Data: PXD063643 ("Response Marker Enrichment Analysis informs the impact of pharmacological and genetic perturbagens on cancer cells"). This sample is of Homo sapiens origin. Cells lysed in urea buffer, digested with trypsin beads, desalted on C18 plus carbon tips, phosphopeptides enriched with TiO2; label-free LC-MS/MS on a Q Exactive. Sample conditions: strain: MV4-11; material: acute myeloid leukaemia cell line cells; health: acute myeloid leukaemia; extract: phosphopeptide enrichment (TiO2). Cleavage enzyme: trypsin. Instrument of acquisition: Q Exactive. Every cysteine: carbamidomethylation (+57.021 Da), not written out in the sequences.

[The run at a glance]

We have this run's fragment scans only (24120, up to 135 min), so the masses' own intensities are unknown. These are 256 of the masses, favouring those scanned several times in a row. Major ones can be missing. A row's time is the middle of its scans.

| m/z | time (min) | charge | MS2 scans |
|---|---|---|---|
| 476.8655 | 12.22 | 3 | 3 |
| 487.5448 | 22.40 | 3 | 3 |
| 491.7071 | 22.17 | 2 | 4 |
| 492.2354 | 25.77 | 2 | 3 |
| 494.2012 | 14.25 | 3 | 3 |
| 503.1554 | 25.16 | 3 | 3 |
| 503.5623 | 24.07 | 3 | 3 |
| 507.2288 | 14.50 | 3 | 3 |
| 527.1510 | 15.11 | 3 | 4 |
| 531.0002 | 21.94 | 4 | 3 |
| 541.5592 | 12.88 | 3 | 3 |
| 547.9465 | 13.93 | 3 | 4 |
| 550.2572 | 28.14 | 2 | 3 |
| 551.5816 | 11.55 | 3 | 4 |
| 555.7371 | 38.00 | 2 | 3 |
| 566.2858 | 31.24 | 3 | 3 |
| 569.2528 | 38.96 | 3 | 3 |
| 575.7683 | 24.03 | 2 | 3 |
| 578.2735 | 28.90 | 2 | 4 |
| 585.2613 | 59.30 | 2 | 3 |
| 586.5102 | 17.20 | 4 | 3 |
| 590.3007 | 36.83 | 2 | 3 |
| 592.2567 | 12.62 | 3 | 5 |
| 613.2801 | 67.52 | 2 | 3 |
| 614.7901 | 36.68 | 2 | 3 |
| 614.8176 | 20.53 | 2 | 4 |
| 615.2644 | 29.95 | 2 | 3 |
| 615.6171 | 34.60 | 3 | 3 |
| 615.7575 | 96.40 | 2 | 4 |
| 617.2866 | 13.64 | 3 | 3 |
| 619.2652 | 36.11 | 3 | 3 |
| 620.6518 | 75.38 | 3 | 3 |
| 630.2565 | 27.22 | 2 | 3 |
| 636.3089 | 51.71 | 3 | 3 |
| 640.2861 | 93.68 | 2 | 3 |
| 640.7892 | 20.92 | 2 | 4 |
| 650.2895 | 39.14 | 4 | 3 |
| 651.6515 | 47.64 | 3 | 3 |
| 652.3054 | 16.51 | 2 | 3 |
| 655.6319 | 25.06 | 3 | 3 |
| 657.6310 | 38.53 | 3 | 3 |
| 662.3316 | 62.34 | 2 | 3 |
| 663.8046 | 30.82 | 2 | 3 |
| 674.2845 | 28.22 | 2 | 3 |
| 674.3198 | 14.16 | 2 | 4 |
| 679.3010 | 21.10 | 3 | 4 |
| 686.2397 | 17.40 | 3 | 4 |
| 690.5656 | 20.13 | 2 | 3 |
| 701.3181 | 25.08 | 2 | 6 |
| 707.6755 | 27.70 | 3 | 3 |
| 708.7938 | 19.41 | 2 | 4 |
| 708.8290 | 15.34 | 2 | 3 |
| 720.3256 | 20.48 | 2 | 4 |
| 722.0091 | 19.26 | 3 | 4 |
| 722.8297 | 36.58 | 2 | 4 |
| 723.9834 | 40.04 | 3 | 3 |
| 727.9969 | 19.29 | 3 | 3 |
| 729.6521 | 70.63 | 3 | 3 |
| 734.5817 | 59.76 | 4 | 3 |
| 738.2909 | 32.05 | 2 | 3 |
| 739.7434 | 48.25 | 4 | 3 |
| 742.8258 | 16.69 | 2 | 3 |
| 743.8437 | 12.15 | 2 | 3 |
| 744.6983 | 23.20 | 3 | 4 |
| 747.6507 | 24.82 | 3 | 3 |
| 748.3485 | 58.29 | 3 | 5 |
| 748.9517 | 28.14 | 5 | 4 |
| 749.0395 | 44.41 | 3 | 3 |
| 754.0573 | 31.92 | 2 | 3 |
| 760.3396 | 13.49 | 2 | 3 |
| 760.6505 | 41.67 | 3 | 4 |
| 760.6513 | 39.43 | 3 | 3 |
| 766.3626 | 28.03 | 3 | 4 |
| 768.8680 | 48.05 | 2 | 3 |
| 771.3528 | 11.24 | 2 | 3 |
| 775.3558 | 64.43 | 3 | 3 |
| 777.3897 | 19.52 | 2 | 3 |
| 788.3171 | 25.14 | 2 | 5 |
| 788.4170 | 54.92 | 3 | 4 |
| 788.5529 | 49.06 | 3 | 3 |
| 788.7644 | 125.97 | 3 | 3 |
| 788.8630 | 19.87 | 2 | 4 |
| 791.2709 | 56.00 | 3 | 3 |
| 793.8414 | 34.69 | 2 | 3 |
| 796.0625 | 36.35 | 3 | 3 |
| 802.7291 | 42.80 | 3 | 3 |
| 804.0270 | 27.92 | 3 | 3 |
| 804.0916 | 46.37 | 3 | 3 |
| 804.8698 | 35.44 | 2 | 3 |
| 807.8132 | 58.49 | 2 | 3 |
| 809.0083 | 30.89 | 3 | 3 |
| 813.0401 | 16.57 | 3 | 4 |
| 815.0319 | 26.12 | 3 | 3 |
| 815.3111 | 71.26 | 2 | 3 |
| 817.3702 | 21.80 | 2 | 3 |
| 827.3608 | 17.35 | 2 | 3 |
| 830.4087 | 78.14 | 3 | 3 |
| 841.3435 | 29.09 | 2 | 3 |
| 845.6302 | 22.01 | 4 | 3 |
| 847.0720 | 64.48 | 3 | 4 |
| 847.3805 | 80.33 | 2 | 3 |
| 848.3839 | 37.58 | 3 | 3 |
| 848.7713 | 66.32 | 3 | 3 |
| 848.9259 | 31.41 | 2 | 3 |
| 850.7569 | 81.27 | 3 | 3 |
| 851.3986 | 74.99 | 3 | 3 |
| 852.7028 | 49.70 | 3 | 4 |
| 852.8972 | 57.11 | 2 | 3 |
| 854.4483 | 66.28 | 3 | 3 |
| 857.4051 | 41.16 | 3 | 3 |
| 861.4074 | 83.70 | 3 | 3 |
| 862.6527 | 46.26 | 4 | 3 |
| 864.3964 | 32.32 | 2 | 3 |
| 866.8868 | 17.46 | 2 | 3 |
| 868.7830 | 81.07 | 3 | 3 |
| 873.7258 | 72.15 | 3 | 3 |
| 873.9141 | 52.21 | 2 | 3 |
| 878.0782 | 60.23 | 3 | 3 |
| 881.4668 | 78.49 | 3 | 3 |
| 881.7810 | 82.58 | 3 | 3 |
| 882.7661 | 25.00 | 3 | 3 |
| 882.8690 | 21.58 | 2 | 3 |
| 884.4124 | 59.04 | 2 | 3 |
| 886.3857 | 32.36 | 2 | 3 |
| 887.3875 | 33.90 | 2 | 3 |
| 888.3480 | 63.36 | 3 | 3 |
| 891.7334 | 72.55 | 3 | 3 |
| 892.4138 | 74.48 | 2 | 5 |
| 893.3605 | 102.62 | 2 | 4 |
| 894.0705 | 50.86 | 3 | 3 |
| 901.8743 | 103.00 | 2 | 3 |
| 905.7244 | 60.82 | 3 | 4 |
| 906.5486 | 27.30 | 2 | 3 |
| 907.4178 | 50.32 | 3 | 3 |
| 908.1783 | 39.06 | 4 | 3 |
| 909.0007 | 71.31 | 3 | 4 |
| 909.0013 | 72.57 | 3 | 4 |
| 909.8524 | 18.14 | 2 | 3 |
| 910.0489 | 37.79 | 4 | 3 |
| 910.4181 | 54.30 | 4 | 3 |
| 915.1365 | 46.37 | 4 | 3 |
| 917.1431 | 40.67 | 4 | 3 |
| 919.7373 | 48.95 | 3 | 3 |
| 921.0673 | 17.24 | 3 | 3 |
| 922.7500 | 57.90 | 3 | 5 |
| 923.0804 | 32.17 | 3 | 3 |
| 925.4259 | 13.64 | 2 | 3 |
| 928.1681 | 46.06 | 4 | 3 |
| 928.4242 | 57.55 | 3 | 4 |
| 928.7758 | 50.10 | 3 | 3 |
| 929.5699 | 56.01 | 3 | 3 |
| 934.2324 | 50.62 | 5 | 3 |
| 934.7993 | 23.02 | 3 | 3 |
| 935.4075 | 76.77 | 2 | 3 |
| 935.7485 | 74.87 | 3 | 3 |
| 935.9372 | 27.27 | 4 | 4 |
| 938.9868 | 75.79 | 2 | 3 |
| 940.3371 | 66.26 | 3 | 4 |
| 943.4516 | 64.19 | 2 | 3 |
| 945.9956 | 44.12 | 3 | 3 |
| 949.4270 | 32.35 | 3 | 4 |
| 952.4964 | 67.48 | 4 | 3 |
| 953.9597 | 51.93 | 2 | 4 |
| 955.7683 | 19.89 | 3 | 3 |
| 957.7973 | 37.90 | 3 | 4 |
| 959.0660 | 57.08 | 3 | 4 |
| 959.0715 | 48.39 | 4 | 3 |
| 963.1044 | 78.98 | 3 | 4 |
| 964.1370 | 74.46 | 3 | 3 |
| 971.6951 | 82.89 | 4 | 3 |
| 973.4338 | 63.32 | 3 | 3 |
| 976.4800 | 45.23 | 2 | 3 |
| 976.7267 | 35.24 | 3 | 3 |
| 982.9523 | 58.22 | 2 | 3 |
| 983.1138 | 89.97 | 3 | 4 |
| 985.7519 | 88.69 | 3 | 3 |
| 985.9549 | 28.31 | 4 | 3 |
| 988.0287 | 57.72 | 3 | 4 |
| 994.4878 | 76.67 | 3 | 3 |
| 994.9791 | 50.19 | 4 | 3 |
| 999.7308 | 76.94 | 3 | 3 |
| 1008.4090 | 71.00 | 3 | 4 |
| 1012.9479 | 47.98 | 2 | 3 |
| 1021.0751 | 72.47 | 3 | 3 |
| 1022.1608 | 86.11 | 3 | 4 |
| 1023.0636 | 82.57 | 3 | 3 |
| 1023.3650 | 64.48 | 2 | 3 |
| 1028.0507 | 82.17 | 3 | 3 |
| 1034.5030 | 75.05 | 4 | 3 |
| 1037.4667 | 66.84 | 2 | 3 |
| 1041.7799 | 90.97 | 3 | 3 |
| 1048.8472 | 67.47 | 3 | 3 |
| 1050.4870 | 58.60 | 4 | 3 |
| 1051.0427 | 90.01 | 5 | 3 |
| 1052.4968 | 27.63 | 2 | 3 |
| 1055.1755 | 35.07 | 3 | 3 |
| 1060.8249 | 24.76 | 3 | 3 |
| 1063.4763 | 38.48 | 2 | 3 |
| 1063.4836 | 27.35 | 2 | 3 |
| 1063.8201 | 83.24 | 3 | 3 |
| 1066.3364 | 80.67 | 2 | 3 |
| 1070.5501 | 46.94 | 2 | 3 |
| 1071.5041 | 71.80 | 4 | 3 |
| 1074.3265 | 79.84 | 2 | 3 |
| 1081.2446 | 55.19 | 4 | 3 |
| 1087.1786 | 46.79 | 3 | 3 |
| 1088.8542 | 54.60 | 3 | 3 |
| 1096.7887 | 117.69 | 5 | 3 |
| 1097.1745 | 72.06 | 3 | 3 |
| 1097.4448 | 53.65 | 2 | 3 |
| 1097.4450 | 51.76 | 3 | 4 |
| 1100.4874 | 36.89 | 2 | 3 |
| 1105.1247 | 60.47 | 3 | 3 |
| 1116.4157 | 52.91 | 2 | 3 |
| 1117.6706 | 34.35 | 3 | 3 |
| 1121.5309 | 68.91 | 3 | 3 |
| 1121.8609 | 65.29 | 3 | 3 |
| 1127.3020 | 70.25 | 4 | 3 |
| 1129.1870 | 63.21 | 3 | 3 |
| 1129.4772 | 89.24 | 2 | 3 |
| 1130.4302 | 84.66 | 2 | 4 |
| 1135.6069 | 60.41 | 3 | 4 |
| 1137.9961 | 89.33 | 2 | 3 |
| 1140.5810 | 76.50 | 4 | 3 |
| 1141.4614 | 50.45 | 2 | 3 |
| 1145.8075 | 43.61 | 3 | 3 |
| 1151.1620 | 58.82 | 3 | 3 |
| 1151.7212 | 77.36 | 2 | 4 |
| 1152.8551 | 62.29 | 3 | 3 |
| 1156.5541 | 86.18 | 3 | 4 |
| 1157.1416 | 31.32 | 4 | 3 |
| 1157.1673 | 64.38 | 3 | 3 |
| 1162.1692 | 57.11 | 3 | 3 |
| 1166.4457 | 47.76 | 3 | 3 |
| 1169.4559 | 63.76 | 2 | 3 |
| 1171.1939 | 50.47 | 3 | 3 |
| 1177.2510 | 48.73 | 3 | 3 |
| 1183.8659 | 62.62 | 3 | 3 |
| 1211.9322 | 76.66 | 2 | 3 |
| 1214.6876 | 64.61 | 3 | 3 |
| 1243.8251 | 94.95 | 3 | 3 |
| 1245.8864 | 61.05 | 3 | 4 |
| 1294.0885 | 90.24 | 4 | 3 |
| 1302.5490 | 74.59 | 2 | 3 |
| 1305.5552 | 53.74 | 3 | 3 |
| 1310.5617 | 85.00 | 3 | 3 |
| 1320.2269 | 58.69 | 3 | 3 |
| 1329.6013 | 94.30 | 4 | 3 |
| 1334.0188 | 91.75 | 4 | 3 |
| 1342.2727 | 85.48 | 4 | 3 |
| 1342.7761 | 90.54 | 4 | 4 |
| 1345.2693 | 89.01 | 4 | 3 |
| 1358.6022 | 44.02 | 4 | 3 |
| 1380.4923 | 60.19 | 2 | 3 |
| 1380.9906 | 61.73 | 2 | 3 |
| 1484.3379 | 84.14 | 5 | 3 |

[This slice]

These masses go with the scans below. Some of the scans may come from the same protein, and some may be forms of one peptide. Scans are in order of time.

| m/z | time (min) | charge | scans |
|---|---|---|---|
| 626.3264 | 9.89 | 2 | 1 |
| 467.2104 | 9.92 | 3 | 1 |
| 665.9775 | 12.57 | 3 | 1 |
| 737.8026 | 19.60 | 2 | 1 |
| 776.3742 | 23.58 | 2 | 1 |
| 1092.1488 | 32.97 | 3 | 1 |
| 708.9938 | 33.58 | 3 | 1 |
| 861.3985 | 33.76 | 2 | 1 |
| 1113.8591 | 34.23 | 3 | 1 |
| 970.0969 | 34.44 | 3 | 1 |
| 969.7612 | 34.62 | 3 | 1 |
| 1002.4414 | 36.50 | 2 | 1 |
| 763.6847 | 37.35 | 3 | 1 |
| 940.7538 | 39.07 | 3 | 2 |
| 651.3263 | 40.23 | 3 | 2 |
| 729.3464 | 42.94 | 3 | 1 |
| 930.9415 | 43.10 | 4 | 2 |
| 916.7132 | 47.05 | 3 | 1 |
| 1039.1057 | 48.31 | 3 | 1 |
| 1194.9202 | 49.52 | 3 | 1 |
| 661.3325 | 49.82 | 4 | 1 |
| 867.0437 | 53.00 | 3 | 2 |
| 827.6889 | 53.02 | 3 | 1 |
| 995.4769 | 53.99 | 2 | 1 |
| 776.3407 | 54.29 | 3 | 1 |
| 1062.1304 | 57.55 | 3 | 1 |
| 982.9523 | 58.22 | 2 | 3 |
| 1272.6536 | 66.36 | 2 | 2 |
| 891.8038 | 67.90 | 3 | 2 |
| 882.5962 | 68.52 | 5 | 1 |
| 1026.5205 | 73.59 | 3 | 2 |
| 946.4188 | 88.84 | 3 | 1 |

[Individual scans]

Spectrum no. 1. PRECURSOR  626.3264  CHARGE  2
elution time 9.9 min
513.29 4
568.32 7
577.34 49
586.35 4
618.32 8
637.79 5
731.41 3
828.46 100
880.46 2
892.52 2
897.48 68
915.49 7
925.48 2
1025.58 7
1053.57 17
Proposed sequence: KKS(ph)PIINESR
Estimated confidence: 0.99
Peak annotations: {"513.29": "y9-H3PO4^2+", "577.34": "p-H3PO4^2+", "618.32": "y5", "731.41": "y6", "828.46": "y7", "892.52": "b8-H3PO4", "897.48": "y8-H3PO4", "1025.58": "y9-H3PO4"}

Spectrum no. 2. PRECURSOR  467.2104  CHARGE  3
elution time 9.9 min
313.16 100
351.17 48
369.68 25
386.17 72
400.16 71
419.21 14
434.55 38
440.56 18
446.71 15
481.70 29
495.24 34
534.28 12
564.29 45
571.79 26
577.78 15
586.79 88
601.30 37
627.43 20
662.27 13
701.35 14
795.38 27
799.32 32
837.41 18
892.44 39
Proposed sequence: RSS(ph)PPGHYYQK
Estimated confidence: 0.75
Also possible: RS(ph)SPPGHYYQK (confidence 0.20)
Positional isomers that this scan does not fully resolve.
Peak annotations for the leading candidate: {"313.16": "b3-H3PO4", "351.17": "b7-H3PO4^2+", "369.68": "y5^2+", "400.16": "b7^2+", "434.55": "p-H3PO4^3+", "446.71": "y7^2+", "481.70": "b8^2+", "495.24": "y8^2+", "564.29": "b6-H3PO4", "601.30": "y4", "662.27": "b6", "701.35": "b7-H3PO4", "795.38": "y6", "799.32": "b7", "892.44": "y7"}

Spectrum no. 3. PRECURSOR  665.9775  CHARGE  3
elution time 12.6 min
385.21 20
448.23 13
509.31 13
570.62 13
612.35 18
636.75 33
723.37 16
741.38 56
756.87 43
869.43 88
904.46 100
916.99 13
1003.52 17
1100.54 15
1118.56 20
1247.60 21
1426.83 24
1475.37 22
Proposed sequence: TS(ph)SKHKEDVYENLHTK
Estimated confidence: 0.45
Also possible: T(ph)SSKHKEDVYENLHTK (confidence 0.25); TSS(ph)KHKEDVYENLHTK (confidence 0.20)
Positional isomers that this scan does not fully resolve.
Peak annotations for the leading candidate: {"612.35": "y5", "723.37": "y6-H2O", "741.38": "y6", "756.87": "y12^2+", "904.46": "y7", "1003.52": "y8", "1100.54": "y9-H2O", "1118.56": "y9", "1247.60": "y10"}

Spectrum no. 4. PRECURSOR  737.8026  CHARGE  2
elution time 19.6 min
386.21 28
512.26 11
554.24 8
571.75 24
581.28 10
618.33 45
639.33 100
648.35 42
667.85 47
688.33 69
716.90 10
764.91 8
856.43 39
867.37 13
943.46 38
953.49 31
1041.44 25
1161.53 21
Proposed sequence: TNSMSSSGLGS(ph)PNR
Estimated confidence: 0.85
Also possible: TNSMSSS(ph)GLGSPNR (confidence 0.05)
Positional isomers that this scan does not fully resolve.
Peak annotations for the leading candidate: {"386.21": "y3", "512.26": "y5-H3PO4", "581.28": "y12-H3PO4^2+", "856.43": "y9-H3PO4", "867.37": "y8", "943.46": "y10-H3PO4", "1041.44": "y10", "1161.53": "y12-H3PO4"}

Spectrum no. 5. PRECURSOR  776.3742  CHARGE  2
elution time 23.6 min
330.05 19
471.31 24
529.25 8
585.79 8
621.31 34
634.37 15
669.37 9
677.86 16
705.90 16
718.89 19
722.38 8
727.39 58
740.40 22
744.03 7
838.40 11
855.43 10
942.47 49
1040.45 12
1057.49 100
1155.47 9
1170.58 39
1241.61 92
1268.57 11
Proposed sequence: VIAIDSDAES(ph)PAKR
Estimated confidence: 0.99
Peak annotations: {"471.31": "y4", "529.25": "y10-H3PO4^2+", "585.79": "y11-H3PO4^2+", "621.31": "y12-H3PO4^2+", "669.37": "y6-H3PO4", "677.86": "y13-H3PO4^2+", "727.39": "p-H3PO4^2+", "740.40": "y7-H3PO4", "838.40": "y7", "855.43": "y8-H3PO4", "942.47": "y9-H3PO4", "1040.45": "y9", "1057.49": "y10-H3PO4", "1155.47": "y10", "1170.58": "y11-H3PO4", "1241.61": "y12-H3PO4", "1268.57": "y11"}

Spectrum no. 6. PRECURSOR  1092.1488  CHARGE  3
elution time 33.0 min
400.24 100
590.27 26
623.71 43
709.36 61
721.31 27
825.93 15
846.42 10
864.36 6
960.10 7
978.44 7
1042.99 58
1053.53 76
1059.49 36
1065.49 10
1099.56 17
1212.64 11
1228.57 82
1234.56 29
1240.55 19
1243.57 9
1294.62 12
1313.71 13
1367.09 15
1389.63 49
Proposed sequence: (ac)-AGQPGHMPHGGSS(ph)NNLCHTLGPVHPPDPQR
Estimated confidence: 0.40
Also possible: (ac)-AGQPGHMPHGGS(ph)SNNLCHTLGPVHPPDPQR (confidence 0.40); (ac)-AGQPGHMPHGGSSNNLCHT(ph)LGPVHPPDPQR (confidence 0.05)
Positional isomers that this scan does not fully resolve.
Peak annotations for the leading candidate: {"400.24": "y3", "590.27": "b6", "709.36": "y6", "721.31": "b7", "846.42": "y7", "1059.49": "p-H3PO4^3+", "1099.56": "y10", "1212.64": "y11", "1228.57": "y23-H3PO4^2+", "1234.56": "b24-H3PO4^2+", "1313.71": "y12"}

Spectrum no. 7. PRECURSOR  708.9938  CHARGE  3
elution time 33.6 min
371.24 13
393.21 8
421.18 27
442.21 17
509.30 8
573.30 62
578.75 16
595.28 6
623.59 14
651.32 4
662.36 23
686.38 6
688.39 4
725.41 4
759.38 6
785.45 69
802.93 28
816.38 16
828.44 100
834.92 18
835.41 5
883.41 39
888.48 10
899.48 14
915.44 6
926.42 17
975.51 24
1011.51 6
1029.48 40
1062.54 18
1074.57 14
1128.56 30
Proposed sequence: STST(ph)PNVHM(ox)VSTTLPVDSR
Estimated confidence: 0.35
Also possible: S(ph)TSTPNVHM(ox)VSTTLPVDSR (confidence 0.25); STS(ph)TPNVHM(ox)VSTTLPVDSR (confidence 0.15); ST(ph)STPNVHM(ox)VSTTLPVDSR (confidence 0.10)
Positional isomers that this scan does not fully resolve.
Peak annotations for the leading candidate: {"573.30": "y5", "686.38": "y6", "834.92": "y15^2+", "883.41": "b17-H3PO4^2+", "888.48": "y8", "975.51": "y9", "1074.57": "y10"}

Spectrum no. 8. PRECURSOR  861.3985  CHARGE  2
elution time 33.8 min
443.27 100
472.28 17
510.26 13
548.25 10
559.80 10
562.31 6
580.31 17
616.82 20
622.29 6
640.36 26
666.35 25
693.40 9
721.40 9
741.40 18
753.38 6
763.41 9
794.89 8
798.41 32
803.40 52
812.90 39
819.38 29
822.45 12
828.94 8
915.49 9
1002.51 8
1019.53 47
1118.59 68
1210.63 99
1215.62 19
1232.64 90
Proposed sequence: EYVNVS(ph)QELHPGAAK
Estimated confidence: 0.99
Peak annotations: {"443.27": "y5", "510.26": "y10-H3PO4^2+", "559.80": "y11-H3PO4^2+", "580.31": "y6", "616.82": "y12-H3PO4^2+", "666.35": "y13-H3PO4^2+", "693.40": "y7", "822.45": "y8", "1019.53": "y10-H3PO4", "1118.59": "y11-H3PO4", "1232.64": "y12-H3PO4"}

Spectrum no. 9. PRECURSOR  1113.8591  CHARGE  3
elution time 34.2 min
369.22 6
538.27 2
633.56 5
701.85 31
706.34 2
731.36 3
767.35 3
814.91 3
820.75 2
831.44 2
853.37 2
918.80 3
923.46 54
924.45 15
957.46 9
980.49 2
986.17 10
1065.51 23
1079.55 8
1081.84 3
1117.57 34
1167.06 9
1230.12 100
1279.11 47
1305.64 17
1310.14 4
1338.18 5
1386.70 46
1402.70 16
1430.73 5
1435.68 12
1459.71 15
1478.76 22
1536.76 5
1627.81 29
Proposed sequence: GTEPSPGGTPQPSRPVS(ph)PAGPPEGVPEEAQPPR
Estimated confidence: 0.25
Also possible: GTEPS(ph)PGGTPQPSRPVSPAGPPEGVPEEAQPPR (confidence 0.20); GTEPSPGGT(ph)PQPSRPVSPAGPPEGVPEEAQPPR (confidence 0.05); other (confidence 0.50)
Positional isomers that this scan does not fully resolve.
Peak annotations for the leading candidate: {"369.22": "y3", "701.85": "y13^2+", "923.46": "y8", "1065.51": "y20-NH3^2+", "1079.55": "y10", "1305.64": "y12", "1402.70": "y13", "1459.71": "y14", "1627.81": "y16"}

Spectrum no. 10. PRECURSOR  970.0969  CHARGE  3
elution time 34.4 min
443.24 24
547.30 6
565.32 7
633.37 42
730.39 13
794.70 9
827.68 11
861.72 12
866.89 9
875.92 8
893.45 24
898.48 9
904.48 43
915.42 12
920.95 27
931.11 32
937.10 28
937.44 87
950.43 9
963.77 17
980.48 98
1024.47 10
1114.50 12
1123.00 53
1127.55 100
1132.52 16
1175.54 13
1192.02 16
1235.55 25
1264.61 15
Proposed sequence: LNLSHS(ph)ETNVHDESHFSYSLSPGNR isolated at M+1
Estimated confidence: 0.40
Also possible: LNLSHSET(ph)NVHDESHFSYSLSPGNR isolated at M+1 (confidence 0.35); LNLSHSETNVHDES(ph)HFSYSLSPGNR isolated at M+1 (confidence 0.05); other (confidence 0.20)
Positional isomers that this scan does not fully resolve.
Peak annotations for the leading candidate: {"443.24": "y4", "547.30": "b5-H2O", "730.39": "y7", "866.89": "y15^2+", "893.45": "y8", "915.42": "b16-H3PO4^2+", "937.10": "p-H3PO4^3+", "937.44": "p-H3PO4^3+ isotope", "963.77": "p-H2O^3+", "980.48": "y9", "1123.00": "y20-H3PO4^2+", "1127.55": "y10", "1264.61": "y11"}

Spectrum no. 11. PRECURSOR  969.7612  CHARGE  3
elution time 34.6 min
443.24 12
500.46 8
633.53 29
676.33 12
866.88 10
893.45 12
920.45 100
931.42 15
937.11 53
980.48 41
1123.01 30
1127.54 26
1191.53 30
Proposed sequence: LNLSHS(ph)ETNVHDESHFSYSLSPGNR
Estimated confidence: 0.50
Also possible: LNLSHSET(ph)NVHDESHFSYSLSPGNR (confidence 0.25); LNLSHSETNVHDES(ph)HFSYSLSPGNR (confidence 0.10); LNLS(ph)HSETNVHDESHFSYSLSPGNR (confidence 0.05)
Positional isomers that this scan does not fully resolve.
Peak annotations for the leading candidate: {"443.24": "y4", "676.33": "y12^2+", "866.88": "y15^2+", "893.45": "y8", "937.11": "p-H3PO4^3+", "980.48": "y9", "1123.01": "y20-H3PO4^2+", "1127.54": "y10", "1191.53": "y21-H3PO4^2+"}

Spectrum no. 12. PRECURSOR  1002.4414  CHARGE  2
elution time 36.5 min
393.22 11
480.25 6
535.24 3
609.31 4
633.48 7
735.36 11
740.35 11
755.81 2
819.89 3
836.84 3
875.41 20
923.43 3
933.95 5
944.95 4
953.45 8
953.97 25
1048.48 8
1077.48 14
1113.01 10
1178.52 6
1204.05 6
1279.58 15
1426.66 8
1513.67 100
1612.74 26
Proposed sequence: GVHVSFTTGS(ph)TDSLASDSR
Estimated confidence: 0.50
Also possible: GVHVSFTTGST(ph)DSLASDSR (confidence 0.40); GVHVSFTT(ph)GSTDSLASDSR (confidence 0.05)
Positional isomers that this scan does not fully resolve.
Peak annotations for the leading candidate: {"393.22": "b4", "480.25": "b5", "535.24": "y5", "609.31": "b6-H2O", "735.36": "y7", "875.41": "y17-H3PO4^2+", "953.45": "p-H3PO4^2+", "1077.48": "y11-H3PO4", "1178.52": "y12-H3PO4", "1279.58": "y13-H3PO4", "1426.66": "y14-H3PO4", "1513.67": "y15-H3PO4", "1612.74": "y16-H3PO4"}

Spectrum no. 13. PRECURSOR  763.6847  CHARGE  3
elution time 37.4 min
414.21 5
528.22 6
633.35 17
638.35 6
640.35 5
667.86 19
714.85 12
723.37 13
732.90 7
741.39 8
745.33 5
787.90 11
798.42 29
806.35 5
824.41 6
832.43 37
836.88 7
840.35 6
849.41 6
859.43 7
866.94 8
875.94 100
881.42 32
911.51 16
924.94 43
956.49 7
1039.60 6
Proposed sequence: (pyro)-QSELSAEES(ph)PEKLGTSQLHR
Estimated confidence: 0.90
Peak annotations: {"528.22": "b5", "633.35": "y11^2+", "640.35": "y5", "667.86": "y12-H3PO4^2+", "741.39": "y6", "798.42": "y7", "832.43": "y15-H3PO4^2+", "836.88": "y14-H2O^2+", "875.94": "y16-H3PO4^2+", "881.42": "y15^2+", "911.51": "y8", "924.94": "y16^2+", "1039.60": "y9"}

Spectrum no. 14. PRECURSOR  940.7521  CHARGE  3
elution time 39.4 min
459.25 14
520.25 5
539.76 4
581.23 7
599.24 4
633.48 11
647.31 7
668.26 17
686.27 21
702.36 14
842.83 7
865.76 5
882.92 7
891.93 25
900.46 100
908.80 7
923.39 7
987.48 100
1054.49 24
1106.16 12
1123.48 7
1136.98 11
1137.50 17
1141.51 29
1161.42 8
Proposed sequence: SHSESASPSALSSS(ph)PNNLSPTGWSQPK
Estimated confidence: 0.75
Also possible: SHSESASPSALSS(ph)SPNNLSPTGWSQPK (confidence 0.10); other (confidence 0.15)
Positional isomers that this scan does not fully resolve.
Peak annotations for the leading candidate: {"459.25": "y4", "581.23": "b6-H2O", "599.24": "b6", "668.26": "b7-H2O", "686.27": "b7", "702.36": "y6", "900.46": "y8", "923.39": "b10-H2O", "987.48": "y9", "1054.49": "b11", "1141.51": "b12"}

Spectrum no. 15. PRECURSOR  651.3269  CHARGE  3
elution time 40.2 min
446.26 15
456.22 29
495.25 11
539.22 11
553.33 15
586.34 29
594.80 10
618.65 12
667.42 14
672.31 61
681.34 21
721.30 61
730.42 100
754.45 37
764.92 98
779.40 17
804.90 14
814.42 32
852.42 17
Proposed sequence: VKS(ph)PVSLTAHSLIGAS(ph)PK
Estimated confidence: 0.85
Also possible: other (confidence 0.15)
Peak annotations: {"446.26": "y9-H3PO4^2+", "495.25": "y9^2+", "539.22": "y5", "667.42": "y7-H3PO4", "681.34": "y13^2+", "730.42": "y15-H3PO4^2+", "754.45": "y8-H3PO4", "779.40": "y15^2+", "852.42": "y8"}

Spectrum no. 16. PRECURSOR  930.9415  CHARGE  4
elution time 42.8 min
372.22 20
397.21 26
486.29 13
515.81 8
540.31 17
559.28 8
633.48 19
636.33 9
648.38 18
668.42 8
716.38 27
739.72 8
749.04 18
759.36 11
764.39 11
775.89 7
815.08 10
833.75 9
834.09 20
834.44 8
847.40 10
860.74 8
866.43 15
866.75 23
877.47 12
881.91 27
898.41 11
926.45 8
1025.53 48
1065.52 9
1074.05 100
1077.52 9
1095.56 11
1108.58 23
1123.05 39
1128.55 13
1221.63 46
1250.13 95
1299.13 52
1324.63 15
Proposed sequence: QLPALDGSLMGPES(ph)PPAQEEEAPVS(ph)PHKKPAPQK
Estimated confidence: 0.60
Also possible: QLPALDGS(ph)LMGPESPPAQEEEAPVS(ph)PHKKPAPQK (confidence 0.30)
Positional isomers that this scan does not fully resolve.
Peak annotations for the leading candidate: {"372.22": "y3", "397.21": "int PALD", "515.81": "y9^2+", "540.31": "y5", "648.38": "y12-H3PO4^2+", "668.42": "y6", "749.04": "y20^3+", "764.39": "b8-H2O", "877.47": "b9-H2O", "926.45": "y16^2+", "1025.53": "y19-H3PO4^2+", "1074.05": "y20-H3PO4^2+", "1123.05": "y20^2+", "1299.13": "y24-H3PO4^2+"}

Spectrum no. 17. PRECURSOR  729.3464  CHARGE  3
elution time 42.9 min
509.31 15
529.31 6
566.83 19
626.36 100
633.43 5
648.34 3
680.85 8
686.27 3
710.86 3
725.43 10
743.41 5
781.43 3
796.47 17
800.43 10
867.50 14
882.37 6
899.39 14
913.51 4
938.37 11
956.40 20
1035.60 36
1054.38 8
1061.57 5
Proposed sequence: AASGGS(ph)GSENVGPPAAAVPGPLSR
Estimated confidence: 0.30
Also possible: AAS(ph)GGSGSENVGPPAAAVPGPLSR (confidence 0.30); AASGGSGS(ph)ENVGPPAAAVPGPLSR (confidence 0.25)
Positional isomers that this scan does not fully resolve.
Peak annotations for the leading candidate: {"529.31": "y5", "566.83": "y12^2+", "626.36": "y6", "686.27": "b9-H3PO4", "725.43": "y7", "796.47": "y8", "867.50": "y9", "899.39": "b11-H3PO4", "956.40": "b12-H3PO4", "1035.60": "y11", "1054.38": "b12"}

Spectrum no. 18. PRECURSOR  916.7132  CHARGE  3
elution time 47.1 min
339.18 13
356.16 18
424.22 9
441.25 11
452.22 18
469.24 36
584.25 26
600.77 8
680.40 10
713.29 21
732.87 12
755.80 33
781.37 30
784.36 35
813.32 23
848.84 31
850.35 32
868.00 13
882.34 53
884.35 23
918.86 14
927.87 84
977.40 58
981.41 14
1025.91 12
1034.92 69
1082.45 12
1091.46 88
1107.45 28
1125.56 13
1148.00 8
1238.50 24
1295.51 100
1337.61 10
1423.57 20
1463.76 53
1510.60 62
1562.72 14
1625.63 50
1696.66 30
Proposed sequence: TAS(ph)NIIDVSAADSQGMEQHEYMDR
Estimated confidence: 0.85
Also possible: T(ph)ASNIIDVSAADSQGMEQHEYMDR (confidence 0.15)
Positional isomers that this scan does not fully resolve.
Peak annotations for the leading candidate: {"356.16": "b4-H3PO4", "469.24": "b5-H3PO4", "584.25": "y4", "713.29": "y5", "755.80": "y12^2+", "813.32": "y13^2+", "848.84": "y14^2+", "850.35": "y6", "884.35": "y15^2+", "918.86": "y16-H2O^2+", "927.87": "y16^2+", "977.40": "y17^2+", "1025.91": "y18-H2O^2+", "1034.92": "y18^2+", "1082.45": "y19-H2O^2+", "1091.46": "y19^2+", "1107.45": "y8", "1148.00": "y20^2+", "1238.50": "y9", "1295.51": "y10", "1423.57": "y11", "1510.60": "y12", "1625.63": "y13", "1696.66": "y14"}

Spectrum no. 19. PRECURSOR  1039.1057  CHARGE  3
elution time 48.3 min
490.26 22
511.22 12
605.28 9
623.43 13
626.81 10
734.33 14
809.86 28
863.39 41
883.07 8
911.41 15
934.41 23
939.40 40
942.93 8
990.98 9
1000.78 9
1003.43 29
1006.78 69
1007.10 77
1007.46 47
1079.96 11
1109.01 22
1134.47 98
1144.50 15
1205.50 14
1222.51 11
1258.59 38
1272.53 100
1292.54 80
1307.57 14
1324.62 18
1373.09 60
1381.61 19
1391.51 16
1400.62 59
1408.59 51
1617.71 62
Proposed sequence: AGQDMGLEHGFEKPLDSAMS(ph)AEEDTDVR
Estimated confidence: 0.90
Peak annotations: {"490.26": "y4", "605.28": "y5", "734.33": "y6", "863.39": "y7", "911.41": "a9", "934.41": "y8", "939.40": "b9", "1003.43": "y9-H3PO4", "1079.96": "y19-H2O^2+", "1134.47": "y10-H3PO4", "1205.50": "y11-H3PO4", "1272.53": "b12", "1292.54": "y12-H3PO4", "1400.62": "b13", "1617.71": "y15-H3PO4"}

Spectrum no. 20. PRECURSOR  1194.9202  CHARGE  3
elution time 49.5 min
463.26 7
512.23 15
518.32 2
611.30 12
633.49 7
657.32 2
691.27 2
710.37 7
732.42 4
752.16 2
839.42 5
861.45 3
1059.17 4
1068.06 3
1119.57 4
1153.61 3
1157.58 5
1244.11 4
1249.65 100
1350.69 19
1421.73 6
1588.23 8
Proposed sequence: T(ph)LDAEVVEKPAKEETVVENATPDYAAGLVSTQK
Estimated confidence: 0.85
Also possible: other (confidence 0.15)
Peak annotations: {"463.26": "y4", "512.23": "b5-H3PO4", "611.30": "b6-H3PO4", "691.27": "b6-H2O", "710.37": "b7-H3PO4", "732.42": "y7", "839.42": "b8-H3PO4", "861.45": "b16-H3PO4^2+", "1068.06": "b20-H3PO4^2+", "1249.65": "y12", "1350.69": "y13", "1421.73": "y14"}

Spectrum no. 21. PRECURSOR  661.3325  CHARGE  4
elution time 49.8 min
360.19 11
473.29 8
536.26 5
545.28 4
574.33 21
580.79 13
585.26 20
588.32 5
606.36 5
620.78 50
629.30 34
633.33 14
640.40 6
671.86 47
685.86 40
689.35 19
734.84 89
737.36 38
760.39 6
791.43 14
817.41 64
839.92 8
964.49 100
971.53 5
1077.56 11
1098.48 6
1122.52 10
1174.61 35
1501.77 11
Proposed sequence: RREPES(ph)PPASAPIPLFGADTIGQR
Estimated confidence: 0.80
Also possible: RREPESPPAS(ph)APIPLFGADTIGQR (confidence 0.10)
Positional isomers that this scan does not fully resolve.
Peak annotations for the leading candidate: {"473.29": "y4", "545.28": "b10-H3PO4^2+", "574.33": "y5", "580.79": "b11-H3PO4^2+", "585.26": "b10-H2O^2+", "620.78": "b11-H2O^2+", "685.86": "b13-H3PO4^2+", "689.35": "y6", "734.84": "b13^2+", "737.36": "b6-H3PO4", "760.39": "y7", "817.41": "y8", "839.92": "b15^2+", "964.49": "y9", "1077.56": "y10", "1174.61": "y11"}

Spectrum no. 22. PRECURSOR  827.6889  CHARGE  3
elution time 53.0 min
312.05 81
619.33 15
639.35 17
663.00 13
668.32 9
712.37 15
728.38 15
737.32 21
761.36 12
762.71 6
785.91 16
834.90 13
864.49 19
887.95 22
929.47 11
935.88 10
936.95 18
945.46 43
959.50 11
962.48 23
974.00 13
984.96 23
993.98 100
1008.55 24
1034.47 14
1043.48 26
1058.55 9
Proposed sequence: AASS(ph)PDGFFWTQGSPKPGTAS(ph)PK
Estimated confidence: 0.65
Also possible: AAS(ph)SPDGFFWTQGSPKPGTAS(ph)PK (confidence 0.15); AASS(ph)PDGFFWTQGSPKPGT(ph)ASPK (confidence 0.05); other (confidence 0.15)
Positional isomers that this scan does not fully resolve.
Peak annotations for the leading candidate: {"619.33": "y13-H3PO4^2+", "639.35": "y7-H3PO4", "668.32": "y13^2+", "712.37": "y14-H3PO4^2+", "737.32": "y7", "761.36": "y14^2+", "785.91": "y15-H3PO4^2+", "834.90": "y15^2+", "864.49": "y9-H3PO4", "887.95": "y17-H3PO4^2+", "936.95": "y17^2+", "945.46": "y9-NH3", "962.48": "y9", "993.98": "y19-H3PO4^2+", "1008.55": "y11-H3PO4", "1034.47": "y19-NH3^2+"}

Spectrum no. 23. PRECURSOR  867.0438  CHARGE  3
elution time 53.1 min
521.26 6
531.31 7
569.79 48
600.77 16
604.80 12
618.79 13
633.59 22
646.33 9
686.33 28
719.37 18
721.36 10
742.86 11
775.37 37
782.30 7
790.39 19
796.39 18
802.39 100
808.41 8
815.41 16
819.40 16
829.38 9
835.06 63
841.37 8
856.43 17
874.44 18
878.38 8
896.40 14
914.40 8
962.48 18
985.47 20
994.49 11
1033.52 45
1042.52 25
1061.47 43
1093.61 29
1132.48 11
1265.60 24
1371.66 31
Proposed sequence: RQS(ph)FGGSLFAYS(ph)PGGAHGMLSSPK
Estimated confidence: 0.50
Also possible: RQSFGGS(ph)LFAYS(ph)PGGAHGMLSSPK (confidence 0.35); other (confidence 0.15)
Positional isomers that this scan does not fully resolve.
Peak annotations for the leading candidate: {"521.26": "y11^2+", "531.31": "y5", "569.79": "y12^2+", "719.37": "y7", "721.36": "y15-H3PO4^2+", "782.30": "b7-H2O", "815.41": "b8-H3PO4", "856.43": "y8", "962.48": "b9-H3PO4", "1033.52": "b10-H3PO4"}

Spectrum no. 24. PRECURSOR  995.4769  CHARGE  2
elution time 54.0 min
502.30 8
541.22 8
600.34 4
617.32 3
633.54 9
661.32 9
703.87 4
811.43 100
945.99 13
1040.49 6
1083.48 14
Proposed sequence: VLAGETLS(ph)VNDPPDVLDR
Estimated confidence: 0.40
Also possible: VLAGET(ph)LSVNDPPDVLDR (confidence 0.20); other (confidence 0.40)
Positional isomers that this scan does not fully resolve.
Peak annotations for the leading candidate: {"502.30": "y4", "617.32": "y5", "811.43": "y7", "1040.49": "y9"}

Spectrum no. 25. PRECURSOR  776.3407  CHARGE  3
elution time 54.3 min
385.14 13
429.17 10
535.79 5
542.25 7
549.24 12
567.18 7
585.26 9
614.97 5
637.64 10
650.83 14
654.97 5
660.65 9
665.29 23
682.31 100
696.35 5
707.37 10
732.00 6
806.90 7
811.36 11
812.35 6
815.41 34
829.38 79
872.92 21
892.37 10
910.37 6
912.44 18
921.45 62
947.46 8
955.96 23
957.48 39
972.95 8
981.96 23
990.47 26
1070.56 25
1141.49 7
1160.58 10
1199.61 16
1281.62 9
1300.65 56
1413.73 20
Proposed sequence: SGSSS(ph)PDSEITELKFPSINHD
Estimated confidence: 0.95
Peak annotations: {"385.14": "y3", "535.79": "y9^2+", "585.26": "y5", "650.83": "y11^2+", "665.29": "y6-NH3", "682.31": "y6", "707.37": "y12^2+", "806.90": "y14-NH3^2+", "811.36": "y7-H2O", "812.35": "y7-NH3", "815.41": "y14^2+", "829.38": "y7", "872.92": "y15^2+", "912.44": "y16-H2O^2+", "921.45": "y16^2+", "955.96": "y17-H3PO4^2+", "957.48": "y8", "1070.56": "y9", "1199.61": "y10", "1300.65": "y11", "1413.73": "y12"}

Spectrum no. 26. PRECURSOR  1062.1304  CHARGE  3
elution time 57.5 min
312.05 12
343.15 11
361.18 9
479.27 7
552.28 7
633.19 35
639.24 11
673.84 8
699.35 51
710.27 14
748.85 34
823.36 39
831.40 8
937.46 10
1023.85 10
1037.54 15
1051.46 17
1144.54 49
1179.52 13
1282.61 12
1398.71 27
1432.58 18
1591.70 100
Proposed sequence: HEDEQALLDQNSQT(ph)PPPS(ph)PFSVQAFNK
Estimated confidence: 0.45
Also possible: HEDEQALLDQNS(ph)QTPPPS(ph)PFSVQAFNK (confidence 0.40); other (confidence 0.15)
Positional isomers that this scan does not fully resolve.
Peak annotations for the leading candidate: {"479.27": "y4", "639.24": "b5", "710.27": "b6", "823.36": "b7", "1037.54": "y9", "1051.46": "b9", "1179.52": "b10", "1591.70": "b14-H3PO4"}

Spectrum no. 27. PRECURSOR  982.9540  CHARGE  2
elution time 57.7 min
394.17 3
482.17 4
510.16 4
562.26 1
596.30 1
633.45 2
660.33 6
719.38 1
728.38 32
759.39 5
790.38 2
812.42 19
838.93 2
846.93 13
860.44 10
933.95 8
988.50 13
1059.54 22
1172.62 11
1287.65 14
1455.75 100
Proposed sequence: SSS(ph)PAPADIAQTVQEDLR
Estimated confidence: 0.90
Peak annotations: {"510.16": "b5", "596.30": "int PADIAQ", "660.33": "y5", "719.38": "y13-H2O^2+", "728.38": "y13^2+", "759.39": "y6", "812.42": "y15^2+", "846.93": "y16-H3PO4^2+", "860.44": "y7", "933.95": "p-H3PO4^2+", "988.50": "y8", "1059.54": "y9", "1172.62": "y10", "1287.65": "y11", "1455.75": "y13"}

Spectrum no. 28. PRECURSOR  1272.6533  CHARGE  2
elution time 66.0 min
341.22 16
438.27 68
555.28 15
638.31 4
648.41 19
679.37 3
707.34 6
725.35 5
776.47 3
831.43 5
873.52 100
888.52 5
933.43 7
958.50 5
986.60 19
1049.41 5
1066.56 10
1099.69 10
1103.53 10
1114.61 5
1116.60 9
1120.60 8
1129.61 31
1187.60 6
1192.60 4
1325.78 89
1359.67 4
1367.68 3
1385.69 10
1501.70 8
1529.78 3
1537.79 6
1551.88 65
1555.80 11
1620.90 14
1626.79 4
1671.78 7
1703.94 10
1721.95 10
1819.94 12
Proposed sequence: GIPLATGDTS(ph)PEPELLPGAPLPPPK
Estimated confidence: 0.98
Peak annotations: {"341.22": "y3", "438.27": "y4", "555.28": "int PLATGD", "648.41": "y6", "679.37": "int PEPELL", "776.47": "y8", "873.52": "y9", "986.60": "y10", "1099.69": "y11", "1187.60": "y23^2+", "1325.78": "y13", "1551.88": "y15", "1620.90": "y16-H3PO4", "1671.78": "b16", "1721.95": "y17-H3PO4", "1819.94": "y17"}

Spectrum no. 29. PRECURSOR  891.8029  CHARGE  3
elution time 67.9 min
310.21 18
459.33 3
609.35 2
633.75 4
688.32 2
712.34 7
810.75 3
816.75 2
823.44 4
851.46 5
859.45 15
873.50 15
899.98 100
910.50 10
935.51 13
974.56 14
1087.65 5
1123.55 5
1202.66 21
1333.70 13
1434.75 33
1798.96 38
Proposed sequence: unknown
Seems to contain ions of: LTLVCESAPGPITMDLTGDLEALKK (3+, m/z 891.47): y8 873.50, y9 974.56, y11 1202.66, y12 1333.70, y13 1434.75, y17 1798.96

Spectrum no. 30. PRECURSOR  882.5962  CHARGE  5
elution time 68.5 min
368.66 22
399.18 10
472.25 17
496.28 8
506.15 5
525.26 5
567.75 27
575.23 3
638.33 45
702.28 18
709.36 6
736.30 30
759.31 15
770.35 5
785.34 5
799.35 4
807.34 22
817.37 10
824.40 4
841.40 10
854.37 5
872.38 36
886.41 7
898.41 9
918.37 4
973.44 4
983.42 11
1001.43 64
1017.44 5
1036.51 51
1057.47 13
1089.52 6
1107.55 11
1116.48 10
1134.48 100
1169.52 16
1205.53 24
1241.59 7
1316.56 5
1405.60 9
Proposed sequence: none found

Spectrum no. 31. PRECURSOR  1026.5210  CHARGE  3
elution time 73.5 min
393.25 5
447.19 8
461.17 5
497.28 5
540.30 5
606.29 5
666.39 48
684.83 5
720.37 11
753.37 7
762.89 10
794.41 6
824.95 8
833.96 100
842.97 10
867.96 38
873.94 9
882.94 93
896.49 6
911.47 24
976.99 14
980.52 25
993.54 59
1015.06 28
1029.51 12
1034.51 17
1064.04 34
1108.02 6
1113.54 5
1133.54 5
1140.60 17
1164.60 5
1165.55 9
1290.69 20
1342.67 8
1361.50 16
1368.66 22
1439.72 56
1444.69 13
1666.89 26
Proposed sequence: ELSPLISLPS(ph)PVPPLS(ph)PIHSNQQTLPR
Estimated confidence: 0.55
Also possible: other (confidence 0.45)
Peak annotations: {"540.30": "b5", "833.96": "y15-H3PO4^2+", "873.94": "y15-H2O^2+", "882.94": "y15^2+", "1064.04": "y19-H3PO4^2+", "1290.69": "y11", "1666.89": "y15-H3PO4"}

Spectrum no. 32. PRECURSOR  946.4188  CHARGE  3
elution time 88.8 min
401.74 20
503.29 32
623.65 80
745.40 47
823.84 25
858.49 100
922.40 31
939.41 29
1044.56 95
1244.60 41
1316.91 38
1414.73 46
Proposed sequence: SISQDSLDELS(ph)MEDYWIELENIK
Estimated confidence: 0.15
Also possible: SISQDSLDELSMEDY(ph)WIELENIK (confidence 0.15); SISQDS(ph)LDELSMEDYWIELENIK (confidence 0.10); S(ph)ISQDSLDELSMEDYWIELENIK (confidence 0.10); other (confidence 0.50)
Positional isomers that this scan does not fully resolve.
Peak annotations for the leading candidate: {"503.29": "y4", "745.40": "y6", "858.49": "y7", "1044.56": "y8"}

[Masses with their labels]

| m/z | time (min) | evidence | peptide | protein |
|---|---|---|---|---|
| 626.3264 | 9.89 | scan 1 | KKS(ph)PIINESR | PRP4K |
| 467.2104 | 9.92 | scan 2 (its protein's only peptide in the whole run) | RSS(ph)PPGHYYQK (site uncertain) | OCIAD1 (rests on one peptide) |
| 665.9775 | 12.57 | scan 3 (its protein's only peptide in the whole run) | TS(ph)SKHKEDVYENLHTK (site uncertain) | PTPN6 (rests on one peptide) |
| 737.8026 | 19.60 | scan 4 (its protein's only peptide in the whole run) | TNSMSSSGLGS(ph)PNR (site uncertain) | CNOT2 (rests on one peptide) |
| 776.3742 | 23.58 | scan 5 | VIAIDSDAES(ph)PAKR | RBL1 |
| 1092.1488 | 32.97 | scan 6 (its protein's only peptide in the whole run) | (ac)-AGQPGHMPHGGSS(ph)NNLCHTLGPVHPPDPQR (site uncertain) | NEK6 (rests on one peptide) |
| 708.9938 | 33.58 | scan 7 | STST(ph)PNVHM(ox)VSTTLPVDSR (site uncertain) | RAF1 |
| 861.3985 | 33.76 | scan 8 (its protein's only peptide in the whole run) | EYVNVS(ph)QELHPGAAK | LAT (rests on one peptide) |
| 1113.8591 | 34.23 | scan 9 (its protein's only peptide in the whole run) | GTEPSPGGTPQPSRPVS(ph)PAGPPEGVPEEAQPPR (only a guess) | BCL7C, if the peptide is right (rests on one peptide) |
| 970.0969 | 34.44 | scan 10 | LNLSHS(ph)ETNVHDESHFSYSLSPGNR isolated at M+1 (only a guess) | PRAG1, if the peptide is right |
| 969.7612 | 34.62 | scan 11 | LNLSHS(ph)ETNVHDESHFSYSLSPGNR (site uncertain) | PRAG1 |
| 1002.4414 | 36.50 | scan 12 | GVHVSFTTGS(ph)TDSLASDSR (site uncertain) | PRAG1 |
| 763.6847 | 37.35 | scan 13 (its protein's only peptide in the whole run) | (pyro)-QSELSAEES(ph)PEKLGTSQLHR | CCDC93 (rests on one peptide) |
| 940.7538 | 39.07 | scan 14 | SHSESASPSALSSS(ph)PNNLSPTGWSQPK (site uncertain) | RAF1 |
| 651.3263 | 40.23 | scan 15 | VKS(ph)PVSLTAHSLIGAS(ph)PK | RBL1 |
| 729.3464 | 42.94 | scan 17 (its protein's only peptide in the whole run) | AASGGS(ph)GSENVGPPAAAVPGPLSR (site uncertain) | TAOK2 (rests on one peptide) |
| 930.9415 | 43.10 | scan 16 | QLPALDGSLMGPES(ph)PPAQEEEAPVS(ph)PHKKPAPQK (site uncertain) | KRI1 |
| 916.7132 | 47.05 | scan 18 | TAS(ph)NIIDVSAADSQGMEQHEYMDR (site uncertain) | LAMTOR1 |
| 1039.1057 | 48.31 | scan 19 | AGQDMGLEHGFEKPLDSAMS(ph)AEEDTDVR | MPHOSPH8 |
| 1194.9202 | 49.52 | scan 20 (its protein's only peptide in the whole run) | T(ph)LDAEVVEKPAKEETVVENATPDYAAGLVSTQK | NELFA (rests on one peptide) |
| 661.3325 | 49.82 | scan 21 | RREPES(ph)PPASAPIPLFGADTIGQR (site uncertain) | TTC28 |
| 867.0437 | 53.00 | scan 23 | RQS(ph)FGGSLFAYS(ph)PGGAHGMLSSPK (site uncertain) | ARID3A |
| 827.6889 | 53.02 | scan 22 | AASS(ph)PDGFFWTQGSPKPGTAS(ph)PK (site uncertain) | PRAG1 |
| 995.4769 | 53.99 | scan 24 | VLAGETLS(ph)VNDPPDVLDR (only a guess) | ILF3, if the peptide is right |
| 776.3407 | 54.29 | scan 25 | SGSSS(ph)PDSEITELKFPSINHD | CTPS1 |
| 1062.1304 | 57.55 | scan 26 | HEDEQALLDQNSQT(ph)PPPS(ph)PFSVQAFNK (site uncertain) | MYCBP2 |
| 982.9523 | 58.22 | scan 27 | SSS(ph)PAPADIAQTVQEDLR | G3BP1 |
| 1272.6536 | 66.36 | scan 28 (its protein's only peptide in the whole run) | GIPLATGDTS(ph)PEPELLPGAPLPPPK | EIF3G (rests on one peptide) |
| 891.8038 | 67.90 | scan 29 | not assigned | - |
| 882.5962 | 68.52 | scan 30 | not assigned | - |
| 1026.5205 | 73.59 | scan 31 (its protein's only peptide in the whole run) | ELSPLISLPS(ph)PVPPLS(ph)PIHSNQQTLPR (uncertain) | AFF1, if the peptide is right (rests on one peptide) |
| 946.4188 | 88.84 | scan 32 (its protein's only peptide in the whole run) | SISQDSLDELS(ph)MEDYWIELENIK (only a guess) | ARHGAP18, if the peptide is right (rests on one peptide) |

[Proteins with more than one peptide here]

- Scans 5 and 15: 2 peptides of Retinoblastoma-like protein 1 (RBL1, P28749). These scans cover residues 747-764 and 1032-1045 of its 1068 residues.
- Scans 7 and 14: 2 peptides of RAF proto-oncogene serine/threonine-protein kinase (RAF1, P04049). These scans cover residues 257-275 and 283-309 of its 648 residues.
- Scans 11, 12 and 22: 3 peptides of Inactive tyrosine-protein kinase PRAG1 (PRAG1, Q86YV5). These scans cover residues 750-768 and 824-871 of its 1406 residues. Scan 10 may belong here too.